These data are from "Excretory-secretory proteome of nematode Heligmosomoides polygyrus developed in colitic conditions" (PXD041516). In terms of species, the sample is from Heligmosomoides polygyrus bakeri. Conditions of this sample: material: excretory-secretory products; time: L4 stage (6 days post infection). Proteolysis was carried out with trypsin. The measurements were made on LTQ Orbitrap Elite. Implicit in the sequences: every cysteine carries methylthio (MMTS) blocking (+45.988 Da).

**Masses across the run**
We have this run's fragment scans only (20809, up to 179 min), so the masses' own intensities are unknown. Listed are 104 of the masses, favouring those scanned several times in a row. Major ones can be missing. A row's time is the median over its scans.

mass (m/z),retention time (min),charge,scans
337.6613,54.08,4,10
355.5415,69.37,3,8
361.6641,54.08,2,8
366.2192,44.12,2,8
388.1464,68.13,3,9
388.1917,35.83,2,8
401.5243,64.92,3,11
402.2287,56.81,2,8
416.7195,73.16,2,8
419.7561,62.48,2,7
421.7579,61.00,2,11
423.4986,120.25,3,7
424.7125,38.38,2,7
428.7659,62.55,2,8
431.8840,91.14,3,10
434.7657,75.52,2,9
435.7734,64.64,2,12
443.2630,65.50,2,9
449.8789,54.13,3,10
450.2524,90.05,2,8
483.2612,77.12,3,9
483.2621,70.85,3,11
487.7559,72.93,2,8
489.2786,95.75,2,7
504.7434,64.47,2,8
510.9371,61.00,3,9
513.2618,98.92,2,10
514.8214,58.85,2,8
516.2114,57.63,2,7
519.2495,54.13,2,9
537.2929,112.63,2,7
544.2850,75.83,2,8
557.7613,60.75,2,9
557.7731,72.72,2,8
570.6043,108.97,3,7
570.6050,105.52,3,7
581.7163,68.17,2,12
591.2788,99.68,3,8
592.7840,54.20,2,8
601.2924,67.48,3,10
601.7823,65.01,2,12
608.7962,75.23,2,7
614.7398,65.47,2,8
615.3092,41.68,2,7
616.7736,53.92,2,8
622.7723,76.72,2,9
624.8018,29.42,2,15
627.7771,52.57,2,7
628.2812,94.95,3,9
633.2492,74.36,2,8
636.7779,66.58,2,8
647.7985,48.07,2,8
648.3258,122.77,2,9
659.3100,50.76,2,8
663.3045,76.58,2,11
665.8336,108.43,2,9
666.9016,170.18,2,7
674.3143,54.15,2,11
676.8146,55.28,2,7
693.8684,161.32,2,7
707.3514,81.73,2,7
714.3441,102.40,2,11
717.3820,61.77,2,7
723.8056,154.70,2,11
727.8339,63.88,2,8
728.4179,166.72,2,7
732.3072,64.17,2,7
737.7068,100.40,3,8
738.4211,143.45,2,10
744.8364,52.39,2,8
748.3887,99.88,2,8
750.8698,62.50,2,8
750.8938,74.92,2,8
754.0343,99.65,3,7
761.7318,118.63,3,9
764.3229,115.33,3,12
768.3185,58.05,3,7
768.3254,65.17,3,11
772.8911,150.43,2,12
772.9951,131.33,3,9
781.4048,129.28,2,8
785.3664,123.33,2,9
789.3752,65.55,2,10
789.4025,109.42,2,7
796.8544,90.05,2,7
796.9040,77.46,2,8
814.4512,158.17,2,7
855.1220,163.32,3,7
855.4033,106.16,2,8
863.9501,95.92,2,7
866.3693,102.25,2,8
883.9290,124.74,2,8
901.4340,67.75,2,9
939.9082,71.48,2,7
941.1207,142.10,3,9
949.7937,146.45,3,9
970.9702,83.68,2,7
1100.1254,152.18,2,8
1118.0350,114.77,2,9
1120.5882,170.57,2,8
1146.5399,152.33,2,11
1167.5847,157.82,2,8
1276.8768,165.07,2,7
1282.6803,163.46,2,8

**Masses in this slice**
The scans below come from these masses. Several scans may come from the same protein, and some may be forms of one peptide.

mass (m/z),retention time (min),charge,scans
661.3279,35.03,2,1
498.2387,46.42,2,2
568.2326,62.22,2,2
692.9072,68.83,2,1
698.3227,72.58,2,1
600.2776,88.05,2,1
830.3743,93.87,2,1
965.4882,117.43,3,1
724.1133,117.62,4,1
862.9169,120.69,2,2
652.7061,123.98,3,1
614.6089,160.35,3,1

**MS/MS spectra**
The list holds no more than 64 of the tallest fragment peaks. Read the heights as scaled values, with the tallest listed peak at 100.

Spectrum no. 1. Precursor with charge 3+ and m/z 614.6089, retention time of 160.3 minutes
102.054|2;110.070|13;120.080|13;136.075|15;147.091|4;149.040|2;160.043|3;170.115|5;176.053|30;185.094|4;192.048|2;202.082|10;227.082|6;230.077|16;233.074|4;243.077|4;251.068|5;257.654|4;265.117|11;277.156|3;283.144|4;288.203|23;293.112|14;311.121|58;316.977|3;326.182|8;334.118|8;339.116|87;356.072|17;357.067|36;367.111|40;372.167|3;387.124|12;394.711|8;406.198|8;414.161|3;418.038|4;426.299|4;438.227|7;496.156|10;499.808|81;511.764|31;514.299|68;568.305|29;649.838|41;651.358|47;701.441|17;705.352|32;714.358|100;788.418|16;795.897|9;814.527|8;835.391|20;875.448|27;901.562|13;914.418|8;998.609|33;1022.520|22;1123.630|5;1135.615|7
Interpreted peaks: no ion series assigned
Proposed peptide: unidentified

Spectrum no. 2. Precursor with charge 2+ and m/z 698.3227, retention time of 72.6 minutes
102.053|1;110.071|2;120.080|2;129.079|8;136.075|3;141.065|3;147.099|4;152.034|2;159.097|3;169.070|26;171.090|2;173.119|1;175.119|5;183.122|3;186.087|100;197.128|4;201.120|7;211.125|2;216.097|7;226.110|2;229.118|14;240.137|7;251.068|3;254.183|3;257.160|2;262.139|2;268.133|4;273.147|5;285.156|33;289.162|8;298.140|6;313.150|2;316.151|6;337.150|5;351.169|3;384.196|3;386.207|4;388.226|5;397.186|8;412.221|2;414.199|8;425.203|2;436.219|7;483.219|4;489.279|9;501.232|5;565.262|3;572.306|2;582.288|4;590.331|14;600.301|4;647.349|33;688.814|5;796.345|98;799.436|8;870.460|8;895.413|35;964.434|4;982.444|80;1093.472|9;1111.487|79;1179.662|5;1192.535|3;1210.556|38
Interpreted peaks: 175.12 -> y1 +R, 289.16 -> y2 +N, 388.23 -> y3 +V, 489.28 -> y4 +T, 590.33 -> y5 +T, 647.35 -> y6 +G, 796.35 -> y7 +C, 895.41 -> y8 +V, 982.44 -> y9 +S, 1111.49 -> y10 +E, 1210.56 -> y11 +V, 186.09 -> b2 +GQ, 285.16 -> b3 +V, 414.20 -> b4 +E, 501.23 -> b5 +S, 600.30 -> b6 +V, 964.43 -> y9-H2O, 1093.47 -> y10-H2O, 1192.54 -> y11-H2O, 268.13 -> b3-NH3, 483.22 -> b5-H2O, 582.29 -> b6-H2O, 257.16 -> a3, 386.21 -> a4, 572.31 -> a6, 229.12 -> internal VE, 298.14 -> internal VES-H2O, 316.15 -> internal VES
Proposed peptide: GQVESVCGTTVNR
Assignment confidence: almost certain
From: Lysozyme-3 (lys-3, G3C8W3)

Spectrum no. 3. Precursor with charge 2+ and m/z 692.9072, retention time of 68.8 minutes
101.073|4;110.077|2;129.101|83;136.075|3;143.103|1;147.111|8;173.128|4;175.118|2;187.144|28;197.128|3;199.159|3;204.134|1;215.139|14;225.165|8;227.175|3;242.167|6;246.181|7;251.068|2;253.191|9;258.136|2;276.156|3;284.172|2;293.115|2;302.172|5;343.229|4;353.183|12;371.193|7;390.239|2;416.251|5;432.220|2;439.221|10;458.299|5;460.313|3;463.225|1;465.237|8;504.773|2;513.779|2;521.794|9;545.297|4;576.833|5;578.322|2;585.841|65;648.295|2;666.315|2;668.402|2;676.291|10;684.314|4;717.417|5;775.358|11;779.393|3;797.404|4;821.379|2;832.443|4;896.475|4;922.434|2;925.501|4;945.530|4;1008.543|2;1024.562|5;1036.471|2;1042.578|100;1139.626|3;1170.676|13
Interpreted peaks: 147.11 -> y1 +K, 246.18 -> y2 +V, 460.31 -> y4 +TI, 717.42 -> y6 +QE, 832.44 -> y7 +D, 945.53 -> y8 +L, 1042.58 -> y9 +P, 521.79 -> y9(2+), 1170.68 -> y10 +K, 585.84 -> y10(2+), 215.14 -> b2 +TI, 343.23 -> b3 +K, 668.40 -> b6 +PLD, 925.50 -> b8 +QE, 513.78 -> b9(2+) +T, 1139.63 -> b10 +I, 129.10 -> y1-H2O, 1024.56 -> y9-H2O, 576.83 -> y10-H2O(2+), 197.13 -> b2-H2O, 1008.54 -> b9-H2O, 504.77 -> b9-H2O(2+), 187.14 -> a2, 101.07 -> Q immonium
Proposed peptide: TIKPLDQETIVK
Assignment confidence: almost certain
From: transketolase (HPBE_LOCUS24200, A0A183GND1)

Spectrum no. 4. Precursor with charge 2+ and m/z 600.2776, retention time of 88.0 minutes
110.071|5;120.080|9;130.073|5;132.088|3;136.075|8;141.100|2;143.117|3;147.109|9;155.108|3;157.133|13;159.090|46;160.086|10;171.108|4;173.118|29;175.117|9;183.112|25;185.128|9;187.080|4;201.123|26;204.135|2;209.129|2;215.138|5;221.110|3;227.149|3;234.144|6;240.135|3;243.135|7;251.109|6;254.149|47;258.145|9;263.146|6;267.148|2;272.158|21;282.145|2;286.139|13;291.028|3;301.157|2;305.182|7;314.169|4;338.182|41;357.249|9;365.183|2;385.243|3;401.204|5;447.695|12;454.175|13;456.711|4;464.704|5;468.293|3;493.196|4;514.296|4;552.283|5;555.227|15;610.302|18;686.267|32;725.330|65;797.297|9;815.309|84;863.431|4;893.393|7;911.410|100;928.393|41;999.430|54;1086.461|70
Interpreted peaks: 234.14 -> y2 +SK, 305.18 -> y3 +A, 454.18 -> y4 +C, 555.23 -> y5 +T, 686.27 -> y6 +M, 815.31 -> y7 +E, 928.39 -> y8 +I, 464.70 -> y8(2+), 999.43 -> y9 +A, 1086.46 -> y10 +S, 201.12 -> b2 +IS, 272.16 -> b3 +A, 385.24 -> b4 +I, 797.30 -> y7-H2O, 183.11 -> b2-H2O, 254.15 -> b3-H2O, 357.25 -> a4, 157.13 -> internal AI-CO, 185.13 -> internal AI, 215.14 -> internal IE-CO, 243.14 -> internal IE, 314.17 -> internal AIE, 401.20 -> internal SAIE
Proposed peptide: ISAIEMTCASK
Assignment confidence: almost certain
From: transketolase (HPBE_LOCUS24200, A0A183GND1)

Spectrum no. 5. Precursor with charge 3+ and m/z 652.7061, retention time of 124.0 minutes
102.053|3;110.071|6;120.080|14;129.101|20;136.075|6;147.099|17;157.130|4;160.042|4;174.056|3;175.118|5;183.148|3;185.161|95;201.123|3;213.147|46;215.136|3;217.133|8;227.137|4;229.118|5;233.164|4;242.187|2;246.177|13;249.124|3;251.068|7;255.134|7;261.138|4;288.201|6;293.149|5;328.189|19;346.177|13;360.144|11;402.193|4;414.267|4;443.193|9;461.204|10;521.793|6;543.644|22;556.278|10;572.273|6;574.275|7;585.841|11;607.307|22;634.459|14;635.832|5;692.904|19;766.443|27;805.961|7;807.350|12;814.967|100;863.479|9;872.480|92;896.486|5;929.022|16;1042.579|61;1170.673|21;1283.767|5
Compared with scan 3, this peptide measures about 571.30 Da heavier. Shared peaks include that scan's y9, y9(2+), y10 and y10(2+).
Interpreted peaks: 1042.58 -> y9, 521.79 -> y9(2+), 1170.67 -> y10 +K, 585.84 -> y10(2+), 1283.77 -> y11 +I, 692.90 -> y12(2+) +T, 766.44 -> y13(2+) +F, 814.97 -> y14(2+) +P, 543.64 -> y14(3+), 872.48 -> y15(2+) +D, 929.02 -> y16(2+) +I, 328.19 -> b3 +VID, 129.10 -> y1-H2O, 805.96 -> y14-H2O(2+), 863.48 -> y15-H2O(2+), 201.12 -> internal ID-CO, 229.12 -> internal ID, 242.19 -> internal IK, 249.12 -> internal FT, 346.18 -> internal PFT, 461.20 -> internal DPFT, 102.05 -> E immonium, 120.08 -> F immonium
Proposed peptide: VIDPFTIKPLDQETIVK
Assignment confidence: almost certain
From: transketolase (HPBE_LOCUS24200, A0A183GND1)

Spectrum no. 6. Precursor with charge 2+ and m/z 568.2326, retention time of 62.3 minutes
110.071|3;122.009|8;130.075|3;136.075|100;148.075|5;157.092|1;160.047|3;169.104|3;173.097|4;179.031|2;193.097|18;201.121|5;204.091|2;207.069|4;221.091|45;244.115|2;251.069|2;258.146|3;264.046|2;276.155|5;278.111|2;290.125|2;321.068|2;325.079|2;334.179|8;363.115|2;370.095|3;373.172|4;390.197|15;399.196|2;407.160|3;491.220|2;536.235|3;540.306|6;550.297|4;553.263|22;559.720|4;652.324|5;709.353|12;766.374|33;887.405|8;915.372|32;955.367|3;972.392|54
Interpreted peaks: 276.16 -> y2 +EK, 390.20 -> y3 +N, 553.26 -> y4 +Y, 652.32 -> y5 +V, 709.35 -> y6 +G, 766.37 -> y7 +G, 915.37 -> y8 +C, 972.39 -> y9 +G, 221.09 -> b2 +YG, 370.10 -> b3 +C, 258.15 -> y2-H2O, 373.17 -> y3-NH3, 536.24 -> y4-NH3, 955.37 -> y9-NH3, 193.10 -> a2, 559.72 -> p-NH3(2+), 264.05 -> internal GCG, 321.07 -> internal GCGG, 363.12 -> internal CGGV, 407.16 -> internal YNE, 136.08 -> Y immonium
Proposed peptide: YGCGGVYNEK
Assignment confidence: almost certain
From: SCP domain-containing protein (HPBE_LOCUS11765, A0A183FUB7)

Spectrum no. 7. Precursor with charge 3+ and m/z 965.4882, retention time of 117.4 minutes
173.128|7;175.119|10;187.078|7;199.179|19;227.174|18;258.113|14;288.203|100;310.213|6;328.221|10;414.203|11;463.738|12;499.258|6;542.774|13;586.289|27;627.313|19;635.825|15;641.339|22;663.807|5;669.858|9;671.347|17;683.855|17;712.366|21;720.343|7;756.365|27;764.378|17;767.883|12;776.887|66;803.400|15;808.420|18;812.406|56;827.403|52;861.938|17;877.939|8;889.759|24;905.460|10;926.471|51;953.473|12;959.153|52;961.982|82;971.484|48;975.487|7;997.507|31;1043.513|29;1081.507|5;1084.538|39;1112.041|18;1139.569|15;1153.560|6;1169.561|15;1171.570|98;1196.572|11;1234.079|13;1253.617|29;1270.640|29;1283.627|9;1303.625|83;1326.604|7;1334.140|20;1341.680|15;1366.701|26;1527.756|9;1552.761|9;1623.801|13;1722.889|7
Interpreted peaks: 175.12 -> y1 +R, 288.20 -> y2 +I, 641.34 -> y5 +HTD, 756.37 -> y6 +D, 827.40 -> y7 +A, 414.20 -> y7(2+), 926.47 -> y8 +V, 463.74 -> y8(2+), 997.51 -> y9 +A, 499.26 -> y9(2+), 1084.54 -> y10 +S, 542.77 -> y10(2+), 1171.57 -> y11 +S, 586.29 -> y11(2+), 1270.64 -> y12 +V, 635.83 -> y12(2+), 1341.68 -> y13 +A, 671.35 -> y13(2+), 764.38 -> y15(2+) +GE, 877.94 -> y18(2+) +GGI, 961.98 -> y20(2+) +PA, 1043.51 -> y21(2+) +Y, 1112.04 -> y22(2+) +H, 1169.56 -> y23(2+) +D, 1234.08 -> y24(2+) +E, 1334.14 -> y26(2+) +TV, 889.76 -> y26(3+), 227.17 -> b2 +IL, 328.22 -> b3 +T, 808.42 -> b7, 971.48 -> b8 +Y, 1139.57 -> b10 +PA, 1253.62 -> b12 +GG, 627.31 -> b12(2+), 1366.70 -> b13 +I, 683.86 -> b13(2+), 712.37 -> b14(2+) +G, 1552.76 -> b15 +E, 776.89 -> b15(2+), 1623.80 -> b16 +A, 812.41 -> b16(2+), 861.94 -> b17(2+) +V, 905.46 -> b18(2+) +S, 1303.63 -> b26(2+), 1153.56 -> y11-H2O, 310.21 -> b3-H2O, 953.47 -> b8-H2O, 767.88 -> b15-H2O(2+), 803.40 -> b16-H2O(2+), 975.49 -> b20-H2O(2+), 199.18 -> a2, 959.15 -> p-H2O(3+)
Proposed peptide: ILTVEDHYPAGGIGEAVSSAVADHTDIR picked at isotope +1
Assignment confidence: almost certain
From: transketolase (HPBE_LOCUS24200, A0A183GND1)

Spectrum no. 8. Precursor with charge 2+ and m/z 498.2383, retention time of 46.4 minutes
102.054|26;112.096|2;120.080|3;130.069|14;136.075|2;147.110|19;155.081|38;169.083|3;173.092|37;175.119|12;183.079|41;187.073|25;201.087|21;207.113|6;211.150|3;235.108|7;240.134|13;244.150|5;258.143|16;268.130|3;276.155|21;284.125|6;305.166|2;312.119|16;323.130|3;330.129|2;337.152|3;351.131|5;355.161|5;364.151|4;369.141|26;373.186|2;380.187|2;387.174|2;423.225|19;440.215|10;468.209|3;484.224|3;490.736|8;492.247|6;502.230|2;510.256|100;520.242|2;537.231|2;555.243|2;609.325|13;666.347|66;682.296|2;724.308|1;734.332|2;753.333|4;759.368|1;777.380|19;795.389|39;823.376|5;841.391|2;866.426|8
Interpreted peaks: 276.16 -> y2 +EK, 423.23 -> y3 +F, 510.26 -> y4 +S, 609.33 -> y5 +V, 305.17 -> y5(2+), 666.35 -> y6 +G, 795.39 -> y7 +E, 866.43 -> y8 +A, 201.09 -> b2 +EA, 330.13 -> b3 +E, 258.14 -> y2-H2O, 492.25 -> y4-H2O, 777.38 -> y7-H2O, 183.08 -> b2-H2O, 312.12 -> b3-H2O, 369.14 -> b4-H2O, 468.21 -> b5-H2O, 555.24 -> b6-H2O, 102.05 -> a1, 173.09 -> a2, 187.07 -> internal EG, 207.11 -> internal SF-CO, 235.11 -> internal SF, 364.15 -> internal SFE, 120.08 -> F immonium
Proposed peptide: EAEGVSFEK
Assignment confidence: almost certain
From: SCP domain-containing protein (HPBE_LOCUS11765, A0A183FUB7)

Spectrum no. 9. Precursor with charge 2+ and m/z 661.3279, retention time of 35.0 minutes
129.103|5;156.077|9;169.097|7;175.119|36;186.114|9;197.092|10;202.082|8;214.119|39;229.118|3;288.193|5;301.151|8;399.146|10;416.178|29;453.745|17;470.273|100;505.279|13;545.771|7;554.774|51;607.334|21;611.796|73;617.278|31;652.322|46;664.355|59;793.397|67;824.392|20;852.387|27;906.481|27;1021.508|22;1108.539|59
Interpreted peaks: 175.12 -> y1 +R, 470.27 -> y4 +PTP, 607.33 -> y5 +H, 664.36 -> y6 +G, 793.40 -> y7 +E, 906.48 -> y8 +I, 453.75 -> y8(2+), 1021.51 -> y9 +D, 1108.54 -> y10 +S, 554.77 -> y10(2+), 611.80 -> y11(2+) +N, 214.12 -> b2 +VN, 301.15 -> b3 +S, 416.18 -> b4 +D, 852.39 -> b8, 545.77 -> y10-H2O(2+), 197.09 -> b2-NH3, 824.39 -> a8, 652.32 -> p-H2O(2+), 202.08 -> internal NS, 229.12 -> internal DI
Proposed peptide: VNSDIEGHPTPR
Assignment confidence: almost certain
From: transketolase (HPBE_LOCUS24200, A0A183GND1)

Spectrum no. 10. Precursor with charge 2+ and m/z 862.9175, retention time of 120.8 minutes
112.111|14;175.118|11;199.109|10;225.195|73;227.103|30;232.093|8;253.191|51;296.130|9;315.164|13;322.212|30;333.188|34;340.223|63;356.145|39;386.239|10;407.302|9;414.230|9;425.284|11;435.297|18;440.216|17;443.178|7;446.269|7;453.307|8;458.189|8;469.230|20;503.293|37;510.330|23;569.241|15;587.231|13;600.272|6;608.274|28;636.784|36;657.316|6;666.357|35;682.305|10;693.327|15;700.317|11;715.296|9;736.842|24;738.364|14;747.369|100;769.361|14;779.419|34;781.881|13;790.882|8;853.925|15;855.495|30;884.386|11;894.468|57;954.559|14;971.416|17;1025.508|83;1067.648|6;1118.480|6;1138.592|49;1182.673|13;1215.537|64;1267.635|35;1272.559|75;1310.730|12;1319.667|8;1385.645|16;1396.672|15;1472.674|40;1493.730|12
Interpreted peaks: 175.12 -> y1 +R, 333.19 -> y3 +SA, 446.27 -> y4 +I, 503.29 -> y5 +G, 666.36 -> y6 +Y, 894.47 -> y8 +DL, 1025.51 -> y9 +M, 1138.59 -> y10 +L, 1267.64 -> y11 +E, 1396.67 -> y12 +E, 1493.73 -> y13 +P, 747.37 -> y13(2+), 790.88 -> y14(2+) +S, 232.09 -> b3 +SGS, 458.19 -> b5 +PE, 587.23 -> b6 +E, 700.32 -> b7 +L, 738.36 -> y13-H2O(2+), 781.88 -> y14-H2O(2+), 682.31 -> b7-H2O, 356.15 -> internal PEE, 443.18 -> internal SPEE, 469.23 -> internal PEEL, 600.27 -> internal PEELM, 715.30 -> internal PEELMD
Proposed peptide: SGSPEELMDLYGISAR
Assignment confidence: highly likely
From: transketolase (HPBE_LOCUS24200, A0A183GND1)

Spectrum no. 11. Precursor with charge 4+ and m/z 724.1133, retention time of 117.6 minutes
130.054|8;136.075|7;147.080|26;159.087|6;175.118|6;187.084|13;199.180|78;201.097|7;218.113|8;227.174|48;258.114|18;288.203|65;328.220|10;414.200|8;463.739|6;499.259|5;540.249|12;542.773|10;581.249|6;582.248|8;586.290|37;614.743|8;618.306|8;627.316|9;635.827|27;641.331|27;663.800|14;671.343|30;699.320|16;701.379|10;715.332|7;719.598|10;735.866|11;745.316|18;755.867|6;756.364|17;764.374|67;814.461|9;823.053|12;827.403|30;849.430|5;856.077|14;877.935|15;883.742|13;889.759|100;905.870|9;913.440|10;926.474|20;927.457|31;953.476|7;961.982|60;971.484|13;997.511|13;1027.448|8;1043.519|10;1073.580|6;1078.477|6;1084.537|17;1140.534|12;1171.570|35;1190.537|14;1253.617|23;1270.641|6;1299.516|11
Interpreted peaks: 175.12 -> y1 +R, 288.20 -> y2 +I, 641.33 -> y5 +HTD, 756.36 -> y6 +D, 827.40 -> y7 +A, 414.20 -> y7(2+), 926.47 -> y8 +V, 463.74 -> y8(2+), 997.51 -> y9 +A, 499.26 -> y9(2+), 1084.54 -> y10 +S, 542.77 -> y10(2+), 1171.57 -> y11 +S, 586.29 -> y11(2+), 1270.64 -> y12 +V, 635.83 -> y12(2+), 671.34 -> y13(2+) +A, 735.87 -> y14(2+) +E, 764.37 -> y15(2+) +G, 849.43 -> y17(2+) +GI, 877.94 -> y18(2+) +G, 961.98 -> y20(2+) +PA, 1043.52 -> y21(2+) +Y, 823.05 -> y24(3+) +EDH, 856.08 -> y25(3+) +V, 889.76 -> y26(3+) +T, 927.46 -> y27(3+) +L, 227.17 -> b2 +IL, 328.22 -> b3 +T, 971.48 -> b8, 1253.62 -> b12, 627.32 -> b12(2+), 755.87 -> y15-NH3(2+), 953.48 -> b8-H2O, 618.31 -> b12-H2O(2+), 199.18 -> a2, 136.08 -> Y immonium
Proposed peptide: ILTVEDHYPAGGIGEAVSSAVADHTDIR
Assignment confidence: almost certain
From: transketolase (HPBE_LOCUS24200, A0A183GND1)

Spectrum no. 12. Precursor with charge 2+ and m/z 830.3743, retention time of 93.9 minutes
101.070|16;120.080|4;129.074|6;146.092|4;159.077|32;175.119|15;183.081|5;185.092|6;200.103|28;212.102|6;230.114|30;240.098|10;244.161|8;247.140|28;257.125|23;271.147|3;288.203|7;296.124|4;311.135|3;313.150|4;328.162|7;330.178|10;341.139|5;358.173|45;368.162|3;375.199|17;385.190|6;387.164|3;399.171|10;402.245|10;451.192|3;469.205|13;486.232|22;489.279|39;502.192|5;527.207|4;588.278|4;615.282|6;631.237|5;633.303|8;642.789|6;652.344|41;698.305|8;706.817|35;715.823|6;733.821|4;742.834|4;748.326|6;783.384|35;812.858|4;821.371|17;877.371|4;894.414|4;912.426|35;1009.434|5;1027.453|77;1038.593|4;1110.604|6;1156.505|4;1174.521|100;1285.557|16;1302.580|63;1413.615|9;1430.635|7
Interpreted peaks: 175.12 -> y1 +R, 288.20 -> y2 +L, 402.25 -> y3 +N, 489.28 -> y4 +S, 652.34 -> y5 +Y, 783.38 -> y6 +M, 912.43 -> y7 +E, 1027.45 -> y8 +D, 1174.52 -> y9 +F, 1302.58 -> y10 +Q, 1430.64 -> y11 +Q, 715.82 -> y11(2+), 159.08 -> b2 +TG, 230.11 -> b3 +A, 358.17 -> b4 +Q, 486.23 -> b5 +Q, 633.30 -> b6 +F, 748.33 -> b7 +D, 877.37 -> b8 +E, 894.41 -> y7-H2O, 1009.43 -> y8-H2O, 1156.51 -> y9-H2O, 1285.56 -> y10-NH3, 642.79 -> y10-H2O(2+), 1413.62 -> y11-NH3, 706.82 -> y11-H2O(2+), 742.83 -> y12-NH3(2+), 212.10 -> b3-H2O, 469.21 -> b5-NH3, 330.18 -> a4, 821.37 -> p-H2O(2+), 200.10 -> internal AQ, 257.13 -> internal QQ, 328.16 -> internal AQQ, 101.07 -> Q immonium, 120.08 -> F immonium
Proposed peptide: TGAQQFDEMYSNLR
Assignment confidence: almost certain
From: Lysozyme-3 (lys-3, G3C8W3)

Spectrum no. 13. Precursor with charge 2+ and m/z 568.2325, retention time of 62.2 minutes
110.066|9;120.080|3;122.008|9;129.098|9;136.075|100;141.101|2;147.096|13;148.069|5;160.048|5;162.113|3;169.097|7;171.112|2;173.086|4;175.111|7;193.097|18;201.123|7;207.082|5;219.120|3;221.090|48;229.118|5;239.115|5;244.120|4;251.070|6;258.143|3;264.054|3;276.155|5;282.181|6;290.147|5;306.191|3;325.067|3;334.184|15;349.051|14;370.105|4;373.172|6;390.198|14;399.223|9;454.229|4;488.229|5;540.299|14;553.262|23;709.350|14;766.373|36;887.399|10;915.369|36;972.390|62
The same precursor as scan 6 and at about the same time. Recurring here: that scan's b2, y2, y3, y4, y6, y7, y8 and y9.
Interpreted peaks: 276.16 -> y2 +EK, 390.20 -> y3 +N, 553.26 -> y4 +Y, 709.35 -> y6 +GV, 766.37 -> y7 +G, 915.37 -> y8 +C, 972.39 -> y9 +G, 221.09 -> b2 +YG, 258.14 -> y2-H2O, 373.17 -> y3-NH3, 193.10 -> a2, 136.08 -> Y immonium
Proposed peptide: YGCGGVYNEK
Assignment confidence: almost certain
From: SCP domain-containing protein (HPBE_LOCUS11765, A0A183FUB7)

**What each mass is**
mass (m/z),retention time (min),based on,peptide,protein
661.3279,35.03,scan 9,VNSDIEGHPTPR,transketolase (A0A183GND1)
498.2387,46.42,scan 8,EAEGVSFEK,SCP domain-containing protein (A0A183FUB7)
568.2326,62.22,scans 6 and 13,YGCGGVYNEK,SCP domain-containing protein (A0A183FUB7)
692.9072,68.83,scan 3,TIKPLDQETIVK,transketolase (A0A183GND1)
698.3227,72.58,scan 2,GQVESVCGTTVNR,lys-3
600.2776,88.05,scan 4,ISAIEMTCASK,transketolase (A0A183GND1)
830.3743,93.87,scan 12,TGAQQFDEMYSNLR,lys-3
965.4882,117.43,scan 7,ILTVEDHYPAGGIGEAVSSAVADHTDIR picked at isotope +1,transketolase (A0A183GND1)
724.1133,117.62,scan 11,ILTVEDHYPAGGIGEAVSSAVADHTDIR,transketolase (A0A183GND1)
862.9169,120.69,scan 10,SGSPEELMDLYGISAR,transketolase (A0A183GND1)
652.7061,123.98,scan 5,VIDPFTIKPLDQETIVK,transketolase (A0A183GND1)
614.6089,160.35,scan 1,unlabelled,-

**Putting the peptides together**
- Scans 2 and 12: 2 peptides of Lysozyme-3 (lys-3, G3C8W3). These scans cover residues 104-117 and 220-232 of its 274 residues.
- Scans 3, 4, 5, 7, 9, 10 and 11: 6 peptides of transketolase (HPBE_LOCUS24200, A0A183GND1). These scans cover residues 20-30, 83-94, 500-516, 525-552 and 564-579 of its 588 residues.
- Scans 6, 8 and 13: 2 peptides of SCP domain-containing protein (HPBE_LOCUS11765, A0A183FUB7). These scans cover residues 24-32 and 118-127 of its 145 residues.